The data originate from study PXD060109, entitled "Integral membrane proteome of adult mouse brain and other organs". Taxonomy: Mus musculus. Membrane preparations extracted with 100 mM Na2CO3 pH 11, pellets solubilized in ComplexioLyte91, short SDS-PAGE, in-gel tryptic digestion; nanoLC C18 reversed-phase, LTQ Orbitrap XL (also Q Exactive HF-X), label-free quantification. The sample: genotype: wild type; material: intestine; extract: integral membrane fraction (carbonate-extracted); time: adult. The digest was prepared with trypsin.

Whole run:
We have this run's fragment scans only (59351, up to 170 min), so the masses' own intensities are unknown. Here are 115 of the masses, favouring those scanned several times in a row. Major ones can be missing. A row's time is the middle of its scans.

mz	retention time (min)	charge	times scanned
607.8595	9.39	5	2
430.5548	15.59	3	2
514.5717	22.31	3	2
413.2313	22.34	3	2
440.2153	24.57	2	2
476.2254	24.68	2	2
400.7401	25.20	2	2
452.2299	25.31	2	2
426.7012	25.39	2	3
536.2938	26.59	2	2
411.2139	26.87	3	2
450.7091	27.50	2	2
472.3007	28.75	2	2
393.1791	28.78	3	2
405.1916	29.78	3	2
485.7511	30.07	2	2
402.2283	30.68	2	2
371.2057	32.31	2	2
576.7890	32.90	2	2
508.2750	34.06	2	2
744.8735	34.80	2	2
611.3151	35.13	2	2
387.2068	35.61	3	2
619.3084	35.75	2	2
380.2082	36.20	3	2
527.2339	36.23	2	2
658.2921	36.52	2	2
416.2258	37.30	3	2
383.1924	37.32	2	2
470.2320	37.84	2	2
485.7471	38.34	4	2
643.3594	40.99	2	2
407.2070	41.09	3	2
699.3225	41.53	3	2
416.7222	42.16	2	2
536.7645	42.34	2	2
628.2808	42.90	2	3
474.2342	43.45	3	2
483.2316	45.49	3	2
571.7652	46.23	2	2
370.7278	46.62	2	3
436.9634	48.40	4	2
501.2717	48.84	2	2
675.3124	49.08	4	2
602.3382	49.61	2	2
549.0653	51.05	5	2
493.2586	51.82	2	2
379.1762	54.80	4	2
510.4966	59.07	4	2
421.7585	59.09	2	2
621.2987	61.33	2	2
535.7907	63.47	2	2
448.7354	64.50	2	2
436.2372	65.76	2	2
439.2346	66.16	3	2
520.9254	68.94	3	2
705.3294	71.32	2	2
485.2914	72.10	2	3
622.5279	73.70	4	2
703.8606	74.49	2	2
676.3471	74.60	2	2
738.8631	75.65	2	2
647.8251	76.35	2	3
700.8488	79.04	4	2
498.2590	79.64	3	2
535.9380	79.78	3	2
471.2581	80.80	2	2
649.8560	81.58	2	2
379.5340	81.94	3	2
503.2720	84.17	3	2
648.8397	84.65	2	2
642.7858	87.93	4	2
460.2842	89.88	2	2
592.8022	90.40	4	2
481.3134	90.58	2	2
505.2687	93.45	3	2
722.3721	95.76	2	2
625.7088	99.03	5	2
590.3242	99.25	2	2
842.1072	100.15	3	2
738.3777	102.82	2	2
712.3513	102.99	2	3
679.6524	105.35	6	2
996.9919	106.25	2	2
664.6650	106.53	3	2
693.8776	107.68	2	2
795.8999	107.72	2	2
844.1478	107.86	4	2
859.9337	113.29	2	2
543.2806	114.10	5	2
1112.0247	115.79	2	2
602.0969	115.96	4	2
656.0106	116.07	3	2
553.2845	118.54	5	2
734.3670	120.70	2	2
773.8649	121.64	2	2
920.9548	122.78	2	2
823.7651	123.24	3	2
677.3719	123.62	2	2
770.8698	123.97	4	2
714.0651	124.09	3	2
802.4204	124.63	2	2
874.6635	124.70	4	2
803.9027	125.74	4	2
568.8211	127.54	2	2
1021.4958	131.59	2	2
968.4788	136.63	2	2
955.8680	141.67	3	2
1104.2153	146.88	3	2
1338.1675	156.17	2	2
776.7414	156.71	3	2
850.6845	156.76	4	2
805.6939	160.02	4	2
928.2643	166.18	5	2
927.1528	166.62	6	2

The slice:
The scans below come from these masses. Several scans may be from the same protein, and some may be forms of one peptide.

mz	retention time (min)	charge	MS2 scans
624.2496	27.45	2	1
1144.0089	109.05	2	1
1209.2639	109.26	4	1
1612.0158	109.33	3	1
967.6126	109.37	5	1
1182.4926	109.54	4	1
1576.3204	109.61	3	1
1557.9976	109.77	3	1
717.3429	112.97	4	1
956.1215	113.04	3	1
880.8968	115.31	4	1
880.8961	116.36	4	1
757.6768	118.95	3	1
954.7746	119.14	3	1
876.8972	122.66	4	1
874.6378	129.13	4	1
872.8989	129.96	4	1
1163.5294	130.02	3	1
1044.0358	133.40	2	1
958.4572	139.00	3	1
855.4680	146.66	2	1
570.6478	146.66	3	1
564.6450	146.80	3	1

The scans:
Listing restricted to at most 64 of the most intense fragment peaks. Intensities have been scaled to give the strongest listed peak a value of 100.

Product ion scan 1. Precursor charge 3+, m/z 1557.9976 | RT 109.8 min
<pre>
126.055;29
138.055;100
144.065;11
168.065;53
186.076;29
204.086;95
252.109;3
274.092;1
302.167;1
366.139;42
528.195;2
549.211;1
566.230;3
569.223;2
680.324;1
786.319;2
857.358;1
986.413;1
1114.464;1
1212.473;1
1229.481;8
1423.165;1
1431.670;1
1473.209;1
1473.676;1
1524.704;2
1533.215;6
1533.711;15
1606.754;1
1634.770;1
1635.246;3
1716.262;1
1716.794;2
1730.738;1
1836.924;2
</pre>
Top hit: NHNAEGYAEQDPAFWGADSLLVNTSR with an N-glycan of about 1810 Da, composition not settled
P(correct): 90%
Source protein: Sucrase-isomaltase, intestinal (Sis, F8VQM5)
Fragment annotation: 138.055 = oxonium HexNAc fragment, 144.065 = oxonium HexNAc fragment, 168.065 = oxonium HexNAc-2H2O, 186.076 = oxonium HexNAc-H2O, 204.086 = oxonium HexNAc, 252.109 = b2, 366.139 = oxonium HexHexNAc, 528.195 = oxonium Hex2HexNAc, 549.211 = b5-NH3, 566.230 = b5, 786.319 = b7, 857.358 = b8, 986.413 = b9, 1114.464 = b10, 1212.473 = b11-NH3, 1229.481 = b11, 1431.670 = Y0 2+, 1533.215 = Y1 2+, 1533.711 = Y1 2+ 13C, 1634.770 = Y2 2+, 1730.738 = b15

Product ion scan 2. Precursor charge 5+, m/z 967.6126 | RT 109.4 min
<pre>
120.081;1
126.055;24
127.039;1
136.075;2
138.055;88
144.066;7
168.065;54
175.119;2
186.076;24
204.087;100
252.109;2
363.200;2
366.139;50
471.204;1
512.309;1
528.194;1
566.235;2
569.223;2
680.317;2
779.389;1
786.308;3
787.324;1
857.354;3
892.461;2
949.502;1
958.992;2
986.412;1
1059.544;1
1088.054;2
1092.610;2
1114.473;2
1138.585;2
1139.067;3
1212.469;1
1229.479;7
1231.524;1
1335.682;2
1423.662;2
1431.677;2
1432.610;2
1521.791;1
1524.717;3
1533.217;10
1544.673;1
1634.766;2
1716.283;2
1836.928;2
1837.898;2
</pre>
Top hit: NHNAEGYAEQDPAFWGADSLLVNTSR with an N-glycan of about 1972 Da, composition not settled
P(correct): 90%
Source protein: Sucrase-isomaltase, intestinal (Sis, F8VQM5)
Fragment annotation: 120.081 = imm F, 136.075 = imm Y, 138.055 = oxonium HexNAc fragment, 144.066 = oxonium HexNAc fragment, 168.065 = oxonium HexNAc-2H2O, 175.119 = y1, 186.076 = oxonium HexNAc-H2O, 204.087 = oxonium HexNAc, 252.109 = b2, 363.200 = y3, 366.139 = oxonium HexHexNAc, 528.194 = oxonium Hex2HexNAc, 566.235 = b5, 786.308 = b7, 857.354 = b8, 986.412 = b9, 1114.473 = b10, 1212.469 = b11-NH3, 1229.479 = b11, 1431.677 = Y0 2+, 1533.217 = Y1 2+, 1634.766 = Y2 2+

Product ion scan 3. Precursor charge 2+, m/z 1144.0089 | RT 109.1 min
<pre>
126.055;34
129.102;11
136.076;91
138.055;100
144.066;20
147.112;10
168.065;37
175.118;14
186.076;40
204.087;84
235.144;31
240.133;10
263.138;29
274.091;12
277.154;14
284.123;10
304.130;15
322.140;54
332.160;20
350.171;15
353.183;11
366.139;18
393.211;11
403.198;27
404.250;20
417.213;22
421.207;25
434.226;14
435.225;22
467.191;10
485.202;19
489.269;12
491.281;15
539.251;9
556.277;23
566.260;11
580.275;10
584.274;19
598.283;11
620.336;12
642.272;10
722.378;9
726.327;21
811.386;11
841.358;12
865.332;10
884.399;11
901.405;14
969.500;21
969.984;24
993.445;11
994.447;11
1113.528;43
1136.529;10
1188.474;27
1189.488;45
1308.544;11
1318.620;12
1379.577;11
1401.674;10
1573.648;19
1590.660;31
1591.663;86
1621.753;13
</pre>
Top hit: YVSAYIPDATW(ox)YDYETGEK
P(correct): 50%
Other candidates: YVSAYIP(ox)DATWYDYETGEK, 15%; another sequence or form, 35%
Same sequence; the site is what is uncertain.
Source protein: Sucrase-isomaltase, intestinal (Sis, F8VQM5), if the peptide is right
Fragment annotation for the first candidate: 129.102 = y1-H2O, 136.076 = imm Y, 147.112 = y1, 235.144 = a2, 263.138 = b2, 284.123 = PDA internal, 304.130 = SAY-H2O internal, 322.140 = SAY internal, 332.160 = b3-H2O, 350.171 = b3, 393.211 = a4, 403.198 = b4-H2O, 421.207 = b4, 434.226 = y4, 435.225 = SAYI internal, 467.191 = TW(ox)Y internal, 556.277 = a5, 566.260 = b5-H2O, 584.274 = b5, 726.327 = y6, 841.358 = y7, 1188.474 = y9-H2O, 1573.648 = y13-NH3, 1590.660 = y13

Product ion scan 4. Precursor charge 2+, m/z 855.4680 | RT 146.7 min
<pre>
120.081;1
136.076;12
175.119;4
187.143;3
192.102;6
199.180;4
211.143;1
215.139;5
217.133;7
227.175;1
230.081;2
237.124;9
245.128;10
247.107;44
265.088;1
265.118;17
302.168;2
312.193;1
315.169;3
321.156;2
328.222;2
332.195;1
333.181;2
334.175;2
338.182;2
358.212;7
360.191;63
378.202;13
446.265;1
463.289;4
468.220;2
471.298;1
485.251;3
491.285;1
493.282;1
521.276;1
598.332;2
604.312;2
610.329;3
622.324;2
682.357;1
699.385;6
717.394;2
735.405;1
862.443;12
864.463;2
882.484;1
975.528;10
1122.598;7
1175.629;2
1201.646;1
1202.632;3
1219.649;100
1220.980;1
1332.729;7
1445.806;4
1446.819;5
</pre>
Top hit: YTLLPFLYTLFYR
P(correct): 99%
Source protein: Sucrase-isomaltase, intestinal (Sis, F8VQM5)
Fragment annotation: 120.081 = imm F, 136.076 = imm Y, 175.119 = y1, 187.143 = TL-CO internal, 199.180 = LL-CO internal, 211.143 = LP internal, 215.139 = TL internal, 217.133 = PF-CO internal, 227.175 = LL internal, 237.124 = a2, 245.128 = PF internal, 247.107 = b2-H2O, 265.118 = b2, 321.156 = y2-NH3, 328.222 = TLL internal, 338.182 = y2, 358.212 = LPF internal, 360.191 = b3-H2O, 378.202 = b3, 463.289 = a4, 468.220 = y3-NH3, 471.298 = LLPF internal, 485.251 = y3, 491.285 = b4, 521.276 = PFLY internal, 598.332 = y4, 610.329 = y9 2+, 622.324 = PFLYT internal, 682.357 = y5-NH3, 699.385 = y5, 717.394 = b6-H2O, 735.405 = b6, 862.443 = y6, 975.528 = y7, 1122.598 = y8, 1201.646 = y9-H2O, 1202.632 = y9-NH3, 1219.649 = y9, 1332.729 = y10, 1445.806 = y11, 1446.819 = y11 13C

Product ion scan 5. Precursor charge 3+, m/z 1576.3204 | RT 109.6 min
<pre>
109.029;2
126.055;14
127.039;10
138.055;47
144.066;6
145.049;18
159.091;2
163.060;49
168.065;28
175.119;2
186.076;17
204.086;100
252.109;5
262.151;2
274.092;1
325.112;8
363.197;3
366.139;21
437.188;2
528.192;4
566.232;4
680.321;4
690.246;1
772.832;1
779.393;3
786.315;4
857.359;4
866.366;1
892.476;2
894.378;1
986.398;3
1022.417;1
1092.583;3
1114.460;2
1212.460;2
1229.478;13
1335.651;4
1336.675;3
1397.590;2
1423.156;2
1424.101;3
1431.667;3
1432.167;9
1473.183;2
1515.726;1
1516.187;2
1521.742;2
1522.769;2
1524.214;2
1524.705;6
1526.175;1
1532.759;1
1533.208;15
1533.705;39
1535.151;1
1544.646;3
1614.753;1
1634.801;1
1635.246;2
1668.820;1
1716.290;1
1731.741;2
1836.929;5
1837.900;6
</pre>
Top hit: NHNAEGYAEQDPAFWGADSLLVNTSR plus an N-glycan near 1865 Da; its composition is open
P(correct): 90%
Source protein: Sucrase-isomaltase, intestinal (Sis, F8VQM5)
Fragment annotation: 138.055 = oxonium HexNAc fragment, 144.066 = oxonium HexNAc fragment, 159.091 = imm W, 168.065 = oxonium HexNAc-2H2O, 175.119 = y1, 186.076 = oxonium HexNAc-H2O, 204.086 = oxonium HexNAc, 252.109 = b2, 262.151 = y2, 363.197 = y3, 366.139 = oxonium HexHexNAc, 437.188 = b4, 528.192 = oxonium Hex2HexNAc, 566.232 = b5, 772.832 = b14 2+, 786.315 = b7, 857.359 = b8, 894.378 = b16 2+, 986.398 = b9, 1022.417 = b19-NH3 2+, 1114.460 = b10, 1212.460 = b11-NH3, 1229.478 = b11, 1397.590 = b13, 1431.667 = Y0 2+, 1432.167 = Y0 2+ 13C, 1533.208 = Y1 2+, 1533.705 = Y1 2+ 13C, 1544.646 = b14

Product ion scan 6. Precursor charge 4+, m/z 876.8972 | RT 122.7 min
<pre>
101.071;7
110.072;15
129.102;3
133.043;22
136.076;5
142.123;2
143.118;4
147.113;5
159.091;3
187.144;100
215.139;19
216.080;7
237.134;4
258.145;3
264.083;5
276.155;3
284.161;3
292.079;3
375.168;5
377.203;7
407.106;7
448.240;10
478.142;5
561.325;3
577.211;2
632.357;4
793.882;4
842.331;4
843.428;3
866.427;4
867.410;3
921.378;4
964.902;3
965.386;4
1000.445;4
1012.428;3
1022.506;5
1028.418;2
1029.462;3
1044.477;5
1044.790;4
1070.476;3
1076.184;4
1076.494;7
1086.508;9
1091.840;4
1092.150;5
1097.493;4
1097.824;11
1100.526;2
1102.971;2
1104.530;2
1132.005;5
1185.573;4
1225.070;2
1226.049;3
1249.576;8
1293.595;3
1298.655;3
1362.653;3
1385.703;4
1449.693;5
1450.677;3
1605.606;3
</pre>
Top hit: TLC(cam)MDAVQHWGNQYDVHSLYGYSM(ox)AIATEK
P(correct): 99%
Source protein: Sucrase-isomaltase, intestinal (Sis, F8VQM5)
Fragment annotation: 101.071 = imm Q, 110.072 = imm H, 129.102 = y1-H2O, 133.043 = imm C(cam), 136.076 = imm Y, 147.113 = y1, 159.091 = imm W, 187.144 = a2, 215.139 = b2, 237.134 = VH internal, 258.145 = y2-H2O, 264.083 = C(cam)M-CO internal, 276.155 = y2, 292.079 = C(cam)M internal, 375.168 = b3, 377.203 = y3, 407.106 = C(cam)MD internal, 448.240 = y4, 478.142 = C(cam)MDA internal, 561.325 = y5, 632.357 = y6, 793.882 = y14 2+, 843.428 = y15 2+, 866.427 = y8, 1000.445 = y26 3+, 1086.508 = y10, 1097.493 = y28 3+, 1097.824 = y28 3+ 13C, 1132.005 = y20 2+, 1185.573 = y11-CH4SO, 1225.070 = y21 2+, 1249.576 = y11, 1293.595 = y22 2+, 1298.655 = y12-CH4SO, 1362.653 = y12, 1385.703 = y13-CH4SO, 1449.693 = y13

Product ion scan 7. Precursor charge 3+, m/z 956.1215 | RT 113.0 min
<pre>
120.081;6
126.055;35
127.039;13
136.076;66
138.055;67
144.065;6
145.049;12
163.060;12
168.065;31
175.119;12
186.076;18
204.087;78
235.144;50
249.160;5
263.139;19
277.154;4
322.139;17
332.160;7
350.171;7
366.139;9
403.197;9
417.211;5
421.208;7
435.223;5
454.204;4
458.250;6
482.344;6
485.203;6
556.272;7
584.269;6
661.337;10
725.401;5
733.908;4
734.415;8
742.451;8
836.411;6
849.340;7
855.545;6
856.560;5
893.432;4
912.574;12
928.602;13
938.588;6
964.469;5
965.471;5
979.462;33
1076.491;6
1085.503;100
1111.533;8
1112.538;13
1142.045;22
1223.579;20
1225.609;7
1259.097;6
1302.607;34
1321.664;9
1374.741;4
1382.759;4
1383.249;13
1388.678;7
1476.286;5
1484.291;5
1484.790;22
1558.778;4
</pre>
Top hit: YVSAYIPDATWYDYETGEKRPWR
P(correct): 99%
Source protein: Sucrase-isomaltase, intestinal (Sis, F8VQM5)
Fragment annotation: 136.076 = imm Y, 175.119 = y1, 235.144 = a2, 249.160 = YI-CO internal, 263.139 = b2, 277.154 = YI internal, 322.139 = SAY internal, 332.160 = b3-H2O, 350.171 = b3, 403.197 = b4-H2O, 421.208 = b4, 435.223 = SAYI internal, 458.250 = y3, 556.272 = a5, 584.269 = b5, 661.337 = y10 2+, 742.451 = y5, 979.462 = y15 2+, 1076.491 = y17-H2O 2+, 1085.503 = y17 2+, 1142.045 = y18 2+, 1223.579 = y19 2+, 1259.097 = y20 2+, 1302.607 = y21 2+, 1321.664 = y10

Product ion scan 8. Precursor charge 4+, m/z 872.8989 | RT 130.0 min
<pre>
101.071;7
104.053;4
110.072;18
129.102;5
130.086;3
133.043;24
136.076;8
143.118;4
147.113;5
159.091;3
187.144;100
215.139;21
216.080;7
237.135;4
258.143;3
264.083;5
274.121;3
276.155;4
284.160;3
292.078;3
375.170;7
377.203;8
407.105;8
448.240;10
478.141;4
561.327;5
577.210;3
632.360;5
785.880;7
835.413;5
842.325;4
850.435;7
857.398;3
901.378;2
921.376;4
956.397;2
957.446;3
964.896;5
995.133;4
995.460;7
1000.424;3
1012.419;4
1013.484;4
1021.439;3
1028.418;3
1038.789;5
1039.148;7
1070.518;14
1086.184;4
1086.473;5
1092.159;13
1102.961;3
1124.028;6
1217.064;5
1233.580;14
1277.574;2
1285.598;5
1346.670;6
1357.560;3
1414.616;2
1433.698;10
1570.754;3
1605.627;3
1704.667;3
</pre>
Relative to scan 6, the neutral mass is about 15.99 Da lighter. The peaks in common include scan 6's b2, b3, y1, y2, y3, y4, y5 and y6. Shifted by that mass: that scan's y8 to 850.435, y10 to 1070.518, y11 to 1233.580, y12 to 1346.670, y13 to 1433.698.
Top hit: TLC(cam)MDAVQHWGNQYDVHSLYGYSMAIATEK
P(correct): 99%
Source protein: Sucrase-isomaltase, intestinal (Sis, F8VQM5)
Fragment annotation: 101.071 = imm Q, 104.053 = imm M, 110.072 = imm H, 129.102 = y1-H2O, 130.086 = y1-NH3, 133.043 = imm C(cam), 136.076 = imm Y, 147.113 = y1, 159.091 = imm W, 187.144 = a2, 215.139 = b2, 237.135 = VH internal, 258.143 = y2-H2O, 264.083 = C(cam)M-CO internal, 274.121 = LC(cam) internal, 276.155 = y2, 292.078 = C(cam)M internal, 375.170 = b3, 377.203 = y3, 407.105 = C(cam)MD internal, 448.240 = y4, 478.141 = C(cam)MDA internal, 561.327 = y5, 632.360 = y6, 785.880 = y14 2+, 835.413 = y15 2+, 850.435 = y8, 857.398 = y22 3+, 995.133 = y26 3+, 995.460 = y26 3+ 13C, 1070.518 = y10, 1092.159 = y28 3+, 1124.028 = y20 2+, 1217.064 = y21 2+, 1233.580 = y11, 1285.598 = y22 2+, 1346.670 = y12, 1433.698 = y13, 1570.754 = y14

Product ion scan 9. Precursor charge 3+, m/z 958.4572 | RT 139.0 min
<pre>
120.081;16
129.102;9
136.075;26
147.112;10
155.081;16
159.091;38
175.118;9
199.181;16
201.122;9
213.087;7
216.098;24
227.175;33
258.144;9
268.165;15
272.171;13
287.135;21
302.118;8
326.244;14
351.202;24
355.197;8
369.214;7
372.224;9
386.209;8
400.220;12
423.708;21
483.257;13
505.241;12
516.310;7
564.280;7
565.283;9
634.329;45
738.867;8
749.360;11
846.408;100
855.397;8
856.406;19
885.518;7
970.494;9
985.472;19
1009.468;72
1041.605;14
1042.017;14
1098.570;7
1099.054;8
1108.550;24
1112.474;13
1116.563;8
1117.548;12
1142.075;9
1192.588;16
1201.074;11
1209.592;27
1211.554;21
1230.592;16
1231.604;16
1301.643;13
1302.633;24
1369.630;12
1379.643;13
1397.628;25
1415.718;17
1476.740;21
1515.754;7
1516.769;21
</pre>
Top hit: ESDGTTSLIGEVWPGLTVYPDFTNPR plus a sodium ion in place of a proton (+21.982 Da), site not determined
P(correct): 90%
Source protein: Sucrase-isomaltase, intestinal (Sis, F8VQM5)
Fragment annotation: 120.081 = imm F, 136.075 = imm Y, 155.081 = PG internal, 159.091 = imm W, 175.118 = y1, 199.181 = LI-CO internal, 201.122 = SL internal, 213.087 = PD internal, 216.098 = TN internal, 227.175 = LI internal, 268.165 = PGL internal, 272.171 = y2, 369.214 = PGLT internal, 386.209 = y3, 423.708 = y7 2+, 505.241 = y8 2+, 634.329 = y5, 738.867 = y13 2+, 749.360 = y6, 846.408 = y7, 985.472 = y17 2+, 1009.468 = y8, 1042.017 = y18 2+, 1098.570 = y19 2+, 1108.550 = y9, 1112.474 = b11, 1142.075 = y20 2+, 1192.588 = y21 2+, 1209.592 = y10, 1211.554 = b12, 1369.630 = a13, 1397.628 = b13, 1476.740 = y13

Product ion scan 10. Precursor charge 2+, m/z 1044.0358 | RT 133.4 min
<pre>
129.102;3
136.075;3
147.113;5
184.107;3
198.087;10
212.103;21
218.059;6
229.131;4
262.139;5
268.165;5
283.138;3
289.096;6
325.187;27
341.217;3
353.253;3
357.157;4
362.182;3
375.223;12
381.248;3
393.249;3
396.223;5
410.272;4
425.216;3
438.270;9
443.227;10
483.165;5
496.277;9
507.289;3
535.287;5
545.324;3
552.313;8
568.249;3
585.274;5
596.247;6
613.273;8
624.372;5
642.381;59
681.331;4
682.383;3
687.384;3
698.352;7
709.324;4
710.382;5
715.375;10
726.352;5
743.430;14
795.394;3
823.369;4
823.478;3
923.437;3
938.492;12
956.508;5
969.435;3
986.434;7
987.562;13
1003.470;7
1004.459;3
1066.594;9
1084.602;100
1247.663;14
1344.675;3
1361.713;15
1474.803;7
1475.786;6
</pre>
Top hit: GC(cam)APNLLNYPPFTPGILDK
P(correct): 99%
Source protein: Sucrase-isomaltase, intestinal (Sis, F8VQM5)
Fragment annotation: 129.102 = y1-H2O, 136.075 = imm Y, 147.113 = y1, 184.107 = PN-CO internal, 212.103 = PN internal, 218.059 = b2, 262.139 = y2, 268.165 = PGI internal, 283.138 = APN internal, 289.096 = b3, 325.187 = PNL internal, 341.217 = NLL internal, 375.223 = y3, 381.248 = PGIL internal, 396.223 = APNL internal, 438.270 = PNLL internal, 443.227 = PPFT internal, 483.165 = b5-NH3, 496.277 = PGILD internal, 545.324 = y5, 552.313 = PNLLN internal, 596.247 = b6-NH3, 613.273 = b6, 624.372 = y6-H2O, 642.381 = y6, 709.324 = b7-NH3, 715.375 = PNLLNY internal, 726.352 = b7, 743.430 = y7, 823.369 = b8-NH3, 986.434 = b9-NH3, 987.562 = y9, 1003.470 = b9, 1066.594 = y10-H2O, 1084.602 = y10, 1247.663 = y11, 1344.675 = y12-NH3, 1361.713 = y12, 1474.803 = y13

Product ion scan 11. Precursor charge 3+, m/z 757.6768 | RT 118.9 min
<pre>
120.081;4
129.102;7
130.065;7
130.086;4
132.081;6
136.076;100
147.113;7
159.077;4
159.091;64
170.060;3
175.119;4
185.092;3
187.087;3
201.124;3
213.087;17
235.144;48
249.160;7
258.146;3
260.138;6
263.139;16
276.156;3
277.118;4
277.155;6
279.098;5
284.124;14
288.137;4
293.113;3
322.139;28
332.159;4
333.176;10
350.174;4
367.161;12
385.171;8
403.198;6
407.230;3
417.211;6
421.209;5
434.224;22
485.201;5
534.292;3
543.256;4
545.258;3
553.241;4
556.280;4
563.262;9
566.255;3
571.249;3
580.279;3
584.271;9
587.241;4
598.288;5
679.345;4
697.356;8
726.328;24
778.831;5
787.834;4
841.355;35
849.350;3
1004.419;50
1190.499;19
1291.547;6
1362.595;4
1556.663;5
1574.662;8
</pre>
Compared with scan 7, the neutral mass is about 595.33 Da lighter. The peaks in common include scan 7's b2, b3, b4 and b5. Moved by the same mass, divided by the ion's charge: that scan's y5 to 147.113 (y1 here), y10 to 726.328 (y6 here), y17 2+ to 787.834 (y13 2+ here).
Top hit: YVSAYIPDATWYDYETGEK
P(correct): 99%
Source protein: Sucrase-isomaltase, intestinal (Sis, F8VQM5)
Fragment annotation: 129.102 = y1-H2O, 130.086 = y1-NH3, 136.076 = imm Y, 147.113 = y1, 159.077 = SA internal, 159.091 = imm W, 185.092 = PD-CO internal, 213.087 = PD internal, 235.144 = a2, 249.160 = YI-CO internal, 258.146 = y2-H2O, 263.139 = b2, 276.156 = y2, 277.155 = YI internal, 279.098 = YD internal, 284.124 = PDA internal, 293.113 = YE internal, 322.139 = SAY internal, 332.159 = b3-H2O, 333.176 = y3, 350.174 = b3, 385.171 = PDAT internal, 403.198 = b4-H2O, 421.209 = b4, 434.224 = y4, 545.258 = y5-H2O, 556.280 = a5, 563.262 = y5, 566.255 = b5-H2O, 571.249 = PDATW internal, 584.271 = b5, 587.241 = y9-NH3 2+, 679.345 = b6-H2O, 697.356 = b6, 726.328 = y6, 778.831 = y13-H2O 2+, 787.834 = y13 2+, 841.355 = y7, 1004.419 = y8, 1190.499 = y9, 1291.547 = y10, 1362.595 = y11, 1556.663 = y13-H2O, 1574.662 = y13

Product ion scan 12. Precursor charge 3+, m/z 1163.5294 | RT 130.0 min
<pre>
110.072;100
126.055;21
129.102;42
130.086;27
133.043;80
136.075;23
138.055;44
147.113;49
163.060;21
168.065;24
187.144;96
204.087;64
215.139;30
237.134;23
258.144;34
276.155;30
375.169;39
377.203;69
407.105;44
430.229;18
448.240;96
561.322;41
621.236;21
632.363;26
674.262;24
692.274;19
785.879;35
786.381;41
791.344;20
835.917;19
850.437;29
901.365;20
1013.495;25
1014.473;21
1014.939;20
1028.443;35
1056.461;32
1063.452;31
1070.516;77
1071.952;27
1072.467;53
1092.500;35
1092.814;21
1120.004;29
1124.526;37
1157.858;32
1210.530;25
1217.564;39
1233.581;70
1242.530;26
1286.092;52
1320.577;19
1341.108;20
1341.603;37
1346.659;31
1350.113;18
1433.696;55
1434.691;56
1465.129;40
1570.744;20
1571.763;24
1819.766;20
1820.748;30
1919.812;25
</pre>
Same neutral mass as scan 8, at another charge and at about the same time. Shared peaks include that scan's y6, y8, y10, y11, y12, y13, y14 and y14 2+.
Top hit: TLC(cam)MDAVQHWGNQYDVHSLYGYSMAIATEK
P(correct): 99%
Source protein: Sucrase-isomaltase, intestinal (Sis, F8VQM5)
Fragment annotation: 110.072 = imm H, 129.102 = y1-H2O, 130.086 = y1-NH3, 133.043 = imm C(cam), 136.075 = imm Y, 147.113 = y1, 187.144 = a2, 215.139 = b2, 237.134 = VH internal, 258.144 = y2-H2O, 276.155 = y2, 375.169 = b3, 377.203 = y3, 407.105 = C(cam)MD internal, 430.229 = y4-H2O, 448.240 = y4, 561.322 = y5, 621.236 = b5, 632.363 = y6, 674.262 = b6-H2O, 692.274 = b6, 785.879 = y14 2+, 786.381 = y14 2+ 13C, 791.344 = b7, 850.437 = y8, 901.365 = b15-H2O 2+, 1013.495 = y9, 1028.443 = b17 2+, 1056.461 = b9, 1063.452 = b18-NH3 2+, 1070.516 = y10, 1071.952 = b18 2+, 1157.858 = parent-NH3 3+, 1233.581 = y11, 1242.530 = b10, 1341.108 = y23-NH3 2+, 1341.603 = y23-NH3 2+ 13C, 1346.659 = y12, 1433.696 = y13, 1434.691 = y25 2+, 1570.744 = y14, 1819.766 = b15

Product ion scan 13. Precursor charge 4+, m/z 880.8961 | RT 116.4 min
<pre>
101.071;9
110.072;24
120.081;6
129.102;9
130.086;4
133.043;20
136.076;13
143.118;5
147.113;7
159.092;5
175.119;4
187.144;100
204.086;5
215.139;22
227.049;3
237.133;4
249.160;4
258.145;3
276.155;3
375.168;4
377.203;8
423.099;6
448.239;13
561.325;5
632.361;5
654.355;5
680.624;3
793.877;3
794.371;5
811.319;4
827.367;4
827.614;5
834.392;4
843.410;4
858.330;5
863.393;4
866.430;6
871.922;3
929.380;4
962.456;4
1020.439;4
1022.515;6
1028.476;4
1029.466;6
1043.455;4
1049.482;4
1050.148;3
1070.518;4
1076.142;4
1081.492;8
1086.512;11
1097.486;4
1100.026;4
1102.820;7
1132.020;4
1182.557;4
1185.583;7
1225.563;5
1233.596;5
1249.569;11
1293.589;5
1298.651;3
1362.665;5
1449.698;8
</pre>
Relative to scan 6, this peptide measures about 16.00 Da heavier. Shared peaks include that scan's y10, y11, y12, y13, y14 2+, y15 2+, y20 2+ and y22 2+. Moved by the same mass, divided by the ion's charge: scan 6's y28 3+ to 1102.820.
Top hit: TLC(cam)M(ox)DAVQHWGNQYDVHSLYGYSM(ox)AIATEK
P(correct): 99%
Source protein: Sucrase-isomaltase, intestinal (Sis, F8VQM5)
Fragment annotation: 101.071 = imm Q, 110.072 = imm H, 129.102 = y1-H2O, 130.086 = y1-NH3, 133.043 = imm C(cam), 136.076 = imm Y, 147.113 = y1, 159.092 = imm W, 187.144 = a2, 215.139 = b2, 237.133 = VH internal, 258.145 = y2-H2O, 276.155 = y2, 375.168 = b3, 377.203 = y3, 423.099 = C(cam)M(ox)D internal, 448.239 = y4, 561.325 = y5, 632.361 = y6, 793.877 = y14 2+, 794.371 = y14 2+ 13C, 827.367 = y28 4+, 827.614 = y28 4+ 13C, 843.410 = y15 2+, 866.430 = y8, 1022.515 = y10-CH4SO, 1049.482 = y27 3+, 1086.512 = y10, 1100.026 = y20-CH4SO 2+, 1102.820 = y28 3+, 1132.020 = y20 2+, 1185.583 = y11-CH4SO, 1249.569 = y11, 1293.589 = y22 2+, 1362.665 = y12, 1449.698 = y13

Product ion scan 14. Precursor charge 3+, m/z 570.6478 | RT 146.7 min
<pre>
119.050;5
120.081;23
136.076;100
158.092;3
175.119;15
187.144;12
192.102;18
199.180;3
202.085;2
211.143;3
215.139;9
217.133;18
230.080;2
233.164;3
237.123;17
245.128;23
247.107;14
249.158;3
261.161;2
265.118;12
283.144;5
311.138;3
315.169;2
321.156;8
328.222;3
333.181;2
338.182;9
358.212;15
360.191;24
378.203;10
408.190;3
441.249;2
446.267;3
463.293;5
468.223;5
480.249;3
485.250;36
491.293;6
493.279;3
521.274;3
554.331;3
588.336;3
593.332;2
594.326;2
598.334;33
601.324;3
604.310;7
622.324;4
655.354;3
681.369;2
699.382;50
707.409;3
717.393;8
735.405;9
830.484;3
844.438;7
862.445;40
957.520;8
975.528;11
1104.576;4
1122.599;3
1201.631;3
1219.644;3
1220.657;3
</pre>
Same neutral mass as scan 4, in a different charge state and at about the same time. Recurring here: that scan's y2, y3, y4, y5, y6, y7, y8 and y9.
Top hit: YTLLPFLYTLFYR
P(correct): 99%
Source protein: Sucrase-isomaltase, intestinal (Sis, F8VQM5)
Fragment annotation: 120.081 = imm F, 136.076 = imm Y, 158.092 = y1-NH3, 175.119 = y1, 187.144 = TL-CO internal, 211.143 = LP internal, 215.139 = TL internal, 217.133 = PF-CO internal, 233.164 = FL-CO internal, 237.123 = a2, 245.128 = PF internal, 247.107 = b2-H2O, 261.161 = FL internal, 265.118 = b2, 283.144 = FY-CO internal, 311.138 = FY internal, 321.156 = y2-NH3, 328.222 = TLL internal, 338.182 = y2, 358.212 = LPF internal, 360.191 = b3-H2O, 378.203 = b3, 468.223 = y3-NH3, 485.250 = y3, 521.274 = PFLY internal, 588.336 = b5, 598.334 = y4, 601.324 = y9-H2O 2+, 622.324 = PFLYT internal, 681.369 = y5-H2O, 699.382 = y5, 707.409 = a6, 717.393 = b6-H2O, 735.405 = b6, 830.484 = b7-H2O, 844.438 = y6-H2O, 862.445 = y6, 957.520 = y7-H2O, 975.528 = y7, 1122.599 = y8, 1201.631 = y9-H2O, 1219.644 = y9, 1220.657 = y9 13C

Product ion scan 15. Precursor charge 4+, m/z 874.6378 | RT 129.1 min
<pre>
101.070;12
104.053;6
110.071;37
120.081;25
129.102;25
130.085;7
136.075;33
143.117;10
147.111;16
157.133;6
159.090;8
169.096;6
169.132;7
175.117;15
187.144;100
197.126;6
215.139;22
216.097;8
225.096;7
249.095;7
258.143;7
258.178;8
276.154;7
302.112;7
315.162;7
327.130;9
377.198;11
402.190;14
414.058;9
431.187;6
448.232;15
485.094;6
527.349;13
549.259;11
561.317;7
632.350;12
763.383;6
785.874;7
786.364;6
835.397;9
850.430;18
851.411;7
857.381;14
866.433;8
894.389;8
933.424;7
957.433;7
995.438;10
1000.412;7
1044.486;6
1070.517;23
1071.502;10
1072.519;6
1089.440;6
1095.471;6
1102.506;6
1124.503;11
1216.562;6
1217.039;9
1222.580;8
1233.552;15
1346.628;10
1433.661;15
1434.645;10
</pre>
Top hit: TLC(triox)M(ox)DAVQHWGNQYDVHSLYGYSMAIATEK
P(correct): 30%
Other candidates: another sequence or form, 70%
Source protein: Sucrase-isomaltase, intestinal (Sis, F8VQM5), if the peptide is right
Fragment annotation: 101.070 = imm Q, 104.053 = imm M, 110.071 = imm H, 129.102 = y1-H2O, 130.085 = y1-NH3, 136.075 = imm Y, 147.111 = y1, 159.090 = imm W, 187.144 = a2, 197.126 = b2-H2O, 215.139 = b2, 225.096 = HS internal, 258.143 = y2-H2O, 276.154 = y2, 377.198 = y3, 414.058 = C(triox)M(ox)D internal, 448.232 = y4, 485.094 = C(triox)M(ox)DA internal, 561.317 = y5, 632.350 = y6, 763.383 = y7, 785.874 = y14 2+, 835.397 = y15 2+, 850.430 = y8, 857.381 = y22 3+, 1070.517 = y10, 1216.562 = y11-NH3, 1217.039 = y21 2+, 1233.552 = y11, 1346.628 = y12, 1433.661 = y13, 1434.645 = y25 2+

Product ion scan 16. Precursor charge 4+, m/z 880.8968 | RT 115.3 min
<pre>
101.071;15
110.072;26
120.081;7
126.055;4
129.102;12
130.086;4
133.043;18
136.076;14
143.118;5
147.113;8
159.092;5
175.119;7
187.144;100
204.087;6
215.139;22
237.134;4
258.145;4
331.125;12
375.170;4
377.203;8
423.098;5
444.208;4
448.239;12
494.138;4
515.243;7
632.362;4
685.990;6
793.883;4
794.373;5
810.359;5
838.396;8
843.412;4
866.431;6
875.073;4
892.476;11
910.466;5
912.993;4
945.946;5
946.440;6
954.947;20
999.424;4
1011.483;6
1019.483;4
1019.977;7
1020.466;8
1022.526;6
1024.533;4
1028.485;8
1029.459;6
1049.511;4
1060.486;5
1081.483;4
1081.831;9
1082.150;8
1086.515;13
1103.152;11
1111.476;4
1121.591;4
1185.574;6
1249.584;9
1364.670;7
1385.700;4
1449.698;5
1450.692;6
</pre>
Same precursor as scan 13. Recurring here: that scan's y4, y6, y8, y10, y11, y13, y14 2+ and y15 2+.
Top hit: TLC(cam)M(ox)DAVQHWGNQYDVHSLYGYSM(ox)AIATEK
P(correct): 90%
Source protein: Sucrase-isomaltase, intestinal (Sis, F8VQM5)
Fragment annotation: 101.071 = imm Q, 110.072 = imm H, 129.102 = y1-H2O, 130.086 = y1-NH3, 133.043 = imm C(cam), 136.076 = imm Y, 147.113 = y1, 159.092 = imm W, 187.144 = a2, 215.139 = b2, 237.134 = VH internal, 258.145 = y2-H2O, 375.170 = b3, 377.203 = y3, 423.098 = C(cam)M(ox)D internal, 448.239 = y4, 494.138 = C(cam)M(ox)DA internal, 515.243 = y9 2+, 632.362 = y6, 793.883 = y14 2+, 843.412 = y15 2+, 866.431 = y8, 1011.483 = y9-H2O, 1086.515 = y10, 1185.574 = y11-CH4SO, 1249.584 = y11, 1385.700 = y13-CH4SO, 1449.698 = y13, 1450.692 = y13 13C

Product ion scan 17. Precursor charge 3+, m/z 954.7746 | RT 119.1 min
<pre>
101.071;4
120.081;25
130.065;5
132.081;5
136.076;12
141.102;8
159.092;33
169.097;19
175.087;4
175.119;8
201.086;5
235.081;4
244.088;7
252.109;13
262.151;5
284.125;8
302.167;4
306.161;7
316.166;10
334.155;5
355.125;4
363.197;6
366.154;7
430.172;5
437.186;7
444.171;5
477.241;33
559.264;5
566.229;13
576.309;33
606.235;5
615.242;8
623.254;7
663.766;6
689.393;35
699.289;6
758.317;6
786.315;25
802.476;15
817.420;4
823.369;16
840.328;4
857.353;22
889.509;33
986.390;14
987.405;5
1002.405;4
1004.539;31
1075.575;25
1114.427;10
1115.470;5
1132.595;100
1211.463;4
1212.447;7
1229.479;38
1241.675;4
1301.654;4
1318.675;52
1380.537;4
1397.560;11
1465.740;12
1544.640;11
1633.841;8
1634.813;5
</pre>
Top hit: NHNAEGYAEQDPAFWGADSLLVNTSR
P(correct): 99%
Source protein: Sucrase-isomaltase, intestinal (Sis, F8VQM5)
Fragment annotation: 101.071 = imm Q, 120.081 = imm F, 136.076 = imm Y, 141.102 = PA-CO internal, 159.092 = imm W, 169.097 = PA internal, 175.119 = y1, 201.086 = AE internal, 235.081 = b2-NH3, 252.109 = b2, 262.151 = y2, 284.125 = DPA internal, 306.161 = FW-CO internal, 316.166 = PAF internal, 334.155 = FW internal, 363.197 = y3, 366.154 = b3, 430.172 = WGAD internal, 437.186 = b4, 444.171 = AEQD internal, 477.241 = y4, 559.264 = PAFWG internal, 566.229 = b5, 576.309 = y5, 615.242 = b11 2+, 623.254 = b6, 663.766 = b12 2+, 689.393 = y6, 699.289 = b13 2+, 758.317 = a7, 786.315 = b7, 802.476 = y7, 817.420 = y15 2+, 840.328 = b8-NH3, 857.353 = b8, 889.509 = y8, 986.390 = b9, 987.405 = b18 2+, 1004.539 = y9, 1075.575 = y10, 1132.595 = y11, 1211.463 = b11-H2O, 1212.447 = b11-NH3, 1229.479 = b11, 1301.654 = y12-NH3, 1318.675 = y12, 1380.537 = b13-NH3, 1397.560 = b13, 1465.740 = y13, 1544.640 = b14, 1633.841 = y15

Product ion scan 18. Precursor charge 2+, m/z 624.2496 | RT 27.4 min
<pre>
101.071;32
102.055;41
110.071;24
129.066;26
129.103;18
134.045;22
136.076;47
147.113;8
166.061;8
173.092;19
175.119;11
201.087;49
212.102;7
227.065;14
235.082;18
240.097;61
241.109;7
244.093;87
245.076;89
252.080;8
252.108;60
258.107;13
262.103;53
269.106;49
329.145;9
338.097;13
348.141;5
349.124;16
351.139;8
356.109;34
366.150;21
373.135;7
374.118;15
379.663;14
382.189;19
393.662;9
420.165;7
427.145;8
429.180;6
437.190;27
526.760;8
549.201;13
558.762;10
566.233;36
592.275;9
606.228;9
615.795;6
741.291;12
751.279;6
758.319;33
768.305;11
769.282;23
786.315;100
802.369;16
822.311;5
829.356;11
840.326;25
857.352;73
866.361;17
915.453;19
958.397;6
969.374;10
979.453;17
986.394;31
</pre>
Against scan 17, the neutral mass is about 1614.82 Da lighter. The peaks in common include that scan's b2, b3, b4, b5, b7, b8 and b9.
Top hit: NHNAEGYAEQD
P(correct): 99%
Source protein: Sucrase-isomaltase, intestinal (Sis, F8VQM5)
Fragment annotation: 101.071 = imm Q, 102.055 = imm E, 110.071 = imm H, 134.045 = y1, 136.076 = imm Y, 173.092 = AE-CO internal, 201.087 = AE internal, 235.082 = b2-NH3, 240.097 = EQ-H2O internal, 244.093 = y2-H2O, 245.076 = y2-NH3, 252.108 = b2, 258.107 = EQ internal, 262.103 = y2, 329.145 = AEQ internal, 348.141 = b3-H2O, 349.124 = b3-NH3, 366.150 = b3, 373.135 = y3-H2O, 374.118 = y3-NH3, 393.662 = b7 2+, 420.165 = b4-NH3, 429.180 = b8 2+, 437.190 = b4, 549.201 = b5-NH3, 566.233 = b5, 606.228 = b6-NH3, 758.319 = a7, 768.305 = b7-H2O, 769.282 = b7-NH3, 786.315 = b7, 829.356 = a8, 840.326 = b8-NH3, 857.352 = b8, 958.397 = a9, 969.374 = b9-NH3, 986.394 = b9

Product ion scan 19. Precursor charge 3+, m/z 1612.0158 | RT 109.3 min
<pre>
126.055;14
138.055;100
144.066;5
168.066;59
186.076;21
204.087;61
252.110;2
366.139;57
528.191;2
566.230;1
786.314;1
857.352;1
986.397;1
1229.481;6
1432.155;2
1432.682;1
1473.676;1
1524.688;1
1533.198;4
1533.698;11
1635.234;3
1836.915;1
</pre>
Top hit: unidentified

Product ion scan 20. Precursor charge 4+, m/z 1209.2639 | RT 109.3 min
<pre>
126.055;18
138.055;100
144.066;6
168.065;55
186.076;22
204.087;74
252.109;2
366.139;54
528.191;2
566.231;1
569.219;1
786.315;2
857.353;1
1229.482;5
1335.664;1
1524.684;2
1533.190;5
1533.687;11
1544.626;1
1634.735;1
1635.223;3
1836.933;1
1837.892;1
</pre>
Top hit: NHNAEGYAEQDPAFWGADSLLVNTSR carrying about 1972 Da of N-glycan of unsettled composition
P(correct): 90%
Source protein: Sucrase-isomaltase, intestinal (Sis, F8VQM5)
Fragment annotation: 138.055 = oxonium HexNAc fragment, 144.066 = oxonium HexNAc fragment, 168.065 = oxonium HexNAc-2H2O, 186.076 = oxonium HexNAc-H2O, 204.087 = oxonium HexNAc, 252.109 = b2, 366.139 = oxonium HexHexNAc, 528.191 = oxonium Hex2HexNAc, 566.231 = b5, 786.315 = b7, 857.353 = b8, 1229.482 = b11, 1533.190 = Y1 2+, 1533.687 = Y1 2+ 13C, 1544.626 = b14, 1634.735 = Y2 2+, 1635.223 = Y2 2+ 13C

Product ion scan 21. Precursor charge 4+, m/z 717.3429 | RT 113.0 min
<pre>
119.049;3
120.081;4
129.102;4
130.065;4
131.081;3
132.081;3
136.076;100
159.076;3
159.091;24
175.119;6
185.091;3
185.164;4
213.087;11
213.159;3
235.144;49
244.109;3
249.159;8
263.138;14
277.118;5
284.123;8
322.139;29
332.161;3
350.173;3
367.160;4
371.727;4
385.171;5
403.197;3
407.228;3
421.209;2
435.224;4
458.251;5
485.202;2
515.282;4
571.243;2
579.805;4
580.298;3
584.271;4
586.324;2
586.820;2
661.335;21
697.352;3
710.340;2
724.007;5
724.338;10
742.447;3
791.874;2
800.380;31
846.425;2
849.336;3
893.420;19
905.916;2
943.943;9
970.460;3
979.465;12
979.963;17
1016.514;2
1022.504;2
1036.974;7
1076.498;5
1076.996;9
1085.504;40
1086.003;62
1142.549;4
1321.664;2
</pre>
Same neutral mass as scan 7, at another charge and at about the same time. Recurring here: scan 7's b5, y1, y3, y5, y10, y10 2+, y15 2+ and y17 2+.
Top hit: YVSAYIPDATWYDYETGEKRPWR
P(correct): 99%
Source protein: Sucrase-isomaltase, intestinal (Sis, F8VQM5)
Fragment annotation: 131.081 = SA-CO internal, 136.076 = imm Y, 159.076 = SA internal, 159.091 = imm W, 175.119 = y1, 185.091 = PD-CO internal, 213.087 = PD internal, 235.144 = a2, 263.138 = b2, 284.123 = PDA internal, 322.139 = SAY internal, 332.161 = b3-H2O, 350.173 = b3, 371.727 = y5 2+, 385.171 = PDAT internal, 403.197 = b4-H2O, 421.209 = b4, 435.224 = SAYI internal, 458.251 = y3, 515.282 = y8 2+, 579.805 = y9 2+, 584.271 = b5, 661.335 = y10 2+, 697.352 = b6, 710.340 = y11-NH3 2+, 724.007 = y17 3+, 724.338 = y17 3+ 13C, 742.447 = y5, 791.874 = y12-NH3 2+, 800.380 = y12 2+, 893.420 = y13 2+, 943.943 = y14 2+, 970.460 = y15-H2O 2+, 979.465 = y15 2+, 979.963 = y15 2+ 13C, 1036.974 = y16 2+, 1076.498 = y17-H2O 2+, 1076.996 = y17-NH3 2+, 1085.504 = y17 2+, 1086.003 = y17 2+ 13C, 1321.664 = y10

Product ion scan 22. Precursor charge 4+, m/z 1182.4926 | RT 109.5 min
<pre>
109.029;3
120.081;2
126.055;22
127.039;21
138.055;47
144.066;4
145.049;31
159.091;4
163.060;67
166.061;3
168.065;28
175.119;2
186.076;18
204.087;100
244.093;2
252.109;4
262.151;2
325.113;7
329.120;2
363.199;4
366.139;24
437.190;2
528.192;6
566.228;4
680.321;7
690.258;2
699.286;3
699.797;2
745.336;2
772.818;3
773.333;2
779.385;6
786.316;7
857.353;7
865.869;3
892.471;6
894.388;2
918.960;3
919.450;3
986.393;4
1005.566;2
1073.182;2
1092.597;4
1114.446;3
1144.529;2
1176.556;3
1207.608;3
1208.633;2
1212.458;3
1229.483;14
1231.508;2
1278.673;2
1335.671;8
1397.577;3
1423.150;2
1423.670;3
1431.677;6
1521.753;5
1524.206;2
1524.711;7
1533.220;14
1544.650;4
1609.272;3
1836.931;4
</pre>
Top hit: NHNAEGYAEQDPAFWGADSLLVN(HexNAc2Hex9)TSR
P(correct): 90%
Source protein: Sucrase-isomaltase, intestinal (Sis, F8VQM5)
Fragment annotation: 120.081 = imm F, 138.055 = oxonium HexNAc fragment, 144.066 = oxonium HexNAc fragment, 159.091 = imm W, 168.065 = oxonium HexNAc-2H2O, 175.119 = y1, 186.076 = oxonium HexNAc-H2O, 204.087 = oxonium HexNAc, 244.093 = QD internal, 252.109 = b2, 262.151 = y2, 363.199 = y3, 366.139 = oxonium HexHexNAc, 437.190 = b4, 528.192 = oxonium Hex2HexNAc, 566.228 = b5, 699.286 = b13 2+, 772.818 = b14 2+, 786.316 = b7, 857.353 = b8, 865.869 = b15 2+, 894.388 = b16 2+, 986.393 = b9, 1114.446 = b10, 1212.458 = b11-NH3, 1229.483 = b11, 1397.577 = b13, 1431.677 = Y0 2+, 1533.220 = Y1 2+, 1544.650 = b14

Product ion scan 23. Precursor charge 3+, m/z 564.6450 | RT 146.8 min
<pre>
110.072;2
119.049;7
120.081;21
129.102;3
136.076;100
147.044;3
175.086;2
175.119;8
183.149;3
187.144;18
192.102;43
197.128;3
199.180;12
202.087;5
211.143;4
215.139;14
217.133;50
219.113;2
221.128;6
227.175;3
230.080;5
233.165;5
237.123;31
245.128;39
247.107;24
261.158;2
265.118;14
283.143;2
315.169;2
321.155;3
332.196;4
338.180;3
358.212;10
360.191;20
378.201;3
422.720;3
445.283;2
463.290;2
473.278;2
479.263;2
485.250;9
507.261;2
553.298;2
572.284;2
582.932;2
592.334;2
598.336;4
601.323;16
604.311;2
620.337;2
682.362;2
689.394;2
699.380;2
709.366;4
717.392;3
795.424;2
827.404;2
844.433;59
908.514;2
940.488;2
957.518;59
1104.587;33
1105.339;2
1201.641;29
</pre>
Top hit: YTLLPFLYT(-h2o)LFYR
P(correct): 40%
Other candidates: another sequence or form, 60%
Source protein: Sucrase-isomaltase, intestinal (Sis, F8VQM5), if the peptide is right
Fragment annotation: 120.081 = imm F, 136.076 = imm Y, 175.119 = y1, 183.149 = LP-CO internal, 187.144 = TL-CO internal, 197.128 = T(-h2o)L internal, 199.180 = LL-CO internal, 211.143 = LP internal, 215.139 = TL internal, 217.133 = PF-CO internal, 227.175 = LL internal, 233.165 = FL-CO internal, 237.123 = a2, 245.128 = PF internal, 247.107 = b2-H2O, 261.158 = FL internal, 265.118 = b2, 321.155 = y2-NH3, 338.180 = y2, 358.212 = LPF internal, 360.191 = b3-H2O, 378.201 = b3, 422.720 = y6 2+, 473.278 = b4-H2O, 479.263 = y7 2+, 485.250 = y3, 507.261 = FLYT(-h2o) internal, 598.336 = y4, 601.323 = y9 2+, 604.311 = PFLYT(-h2o) internal, 717.392 = b6-H2O, 827.404 = y6-NH3, 844.433 = y6, 940.488 = y7-NH3, 957.518 = y7, 1104.587 = y8, 1201.641 = y9

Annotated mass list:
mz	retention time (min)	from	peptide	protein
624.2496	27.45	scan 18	NHNAEGYAEQD	Sis
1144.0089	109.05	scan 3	YVSAYIPDATW(ox)YDYETGEK (uncertain)	Sis, if the peptide is right
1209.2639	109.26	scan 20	NHNAEGYAEQDPAFWGADSLLVNTSR carrying about 1972 Da of N-glycan of unsettled composition	Sis
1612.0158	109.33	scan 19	no label	-
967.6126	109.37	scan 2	NHNAEGYAEQDPAFWGADSLLVNTSR with an N-glycan of about 1972 Da, composition not settled	Sis
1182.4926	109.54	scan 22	NHNAEGYAEQDPAFWGADSLLVN(HexNAc2Hex9)TSR	Sis
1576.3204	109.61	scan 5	NHNAEGYAEQDPAFWGADSLLVNTSR plus an N-glycan near 1865 Da; its composition is open	Sis
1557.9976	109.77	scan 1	NHNAEGYAEQDPAFWGADSLLVNTSR with an N-glycan of about 1810 Da, composition not settled	Sis
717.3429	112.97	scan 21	YVSAYIPDATWYDYETGEKRPWR	Sis
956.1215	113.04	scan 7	YVSAYIPDATWYDYETGEKRPWR	Sis
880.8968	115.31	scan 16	TLC(cam)M(ox)DAVQHWGNQYDVHSLYGYSM(ox)AIATEK	Sis
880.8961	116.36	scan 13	TLC(cam)M(ox)DAVQHWGNQYDVHSLYGYSM(ox)AIATEK	Sis
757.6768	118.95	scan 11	YVSAYIPDATWYDYETGEK	Sis
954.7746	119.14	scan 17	NHNAEGYAEQDPAFWGADSLLVNTSR	Sis
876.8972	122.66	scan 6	TLC(cam)MDAVQHWGNQYDVHSLYGYSM(ox)AIATEK	Sis
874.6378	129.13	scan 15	TLC(triox)M(ox)DAVQHWGNQYDVHSLYGYSMAIATEK (only a guess)	Sis, if the peptide is right
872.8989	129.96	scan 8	TLC(cam)MDAVQHWGNQYDVHSLYGYSMAIATEK	Sis
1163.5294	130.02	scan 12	TLC(cam)MDAVQHWGNQYDVHSLYGYSMAIATEK	Sis
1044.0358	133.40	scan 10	GC(cam)APNLLNYPPFTPGILDK	Sis
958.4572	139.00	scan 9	ESDGTTSLIGEVWPGLTVYPDFTNPR plus a sodium ion in place of a proton (+21.982 Da), site not determined	Sis
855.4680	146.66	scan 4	YTLLPFLYTLFYR	Sis
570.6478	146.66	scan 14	YTLLPFLYTLFYR	Sis
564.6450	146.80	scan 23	YTLLPFLYT(-h2o)LFYR (only a guess)	Sis, if the peptide is right

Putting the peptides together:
- Scans 1, 2, 4, 5, 6, 7, 8, 9, 10, 11, 12, 13, 14, 16, 17, 18, 20, 21 and 22: 8 peptides of Sucrase-isomaltase, intestinal (Sis, F8VQM5). These scans cover residues 446-471, 509-527, 533-562, 651-676, 683-695 and 742-764 of its 1818 residues. Scans 3, 15 and 23 may belong here too.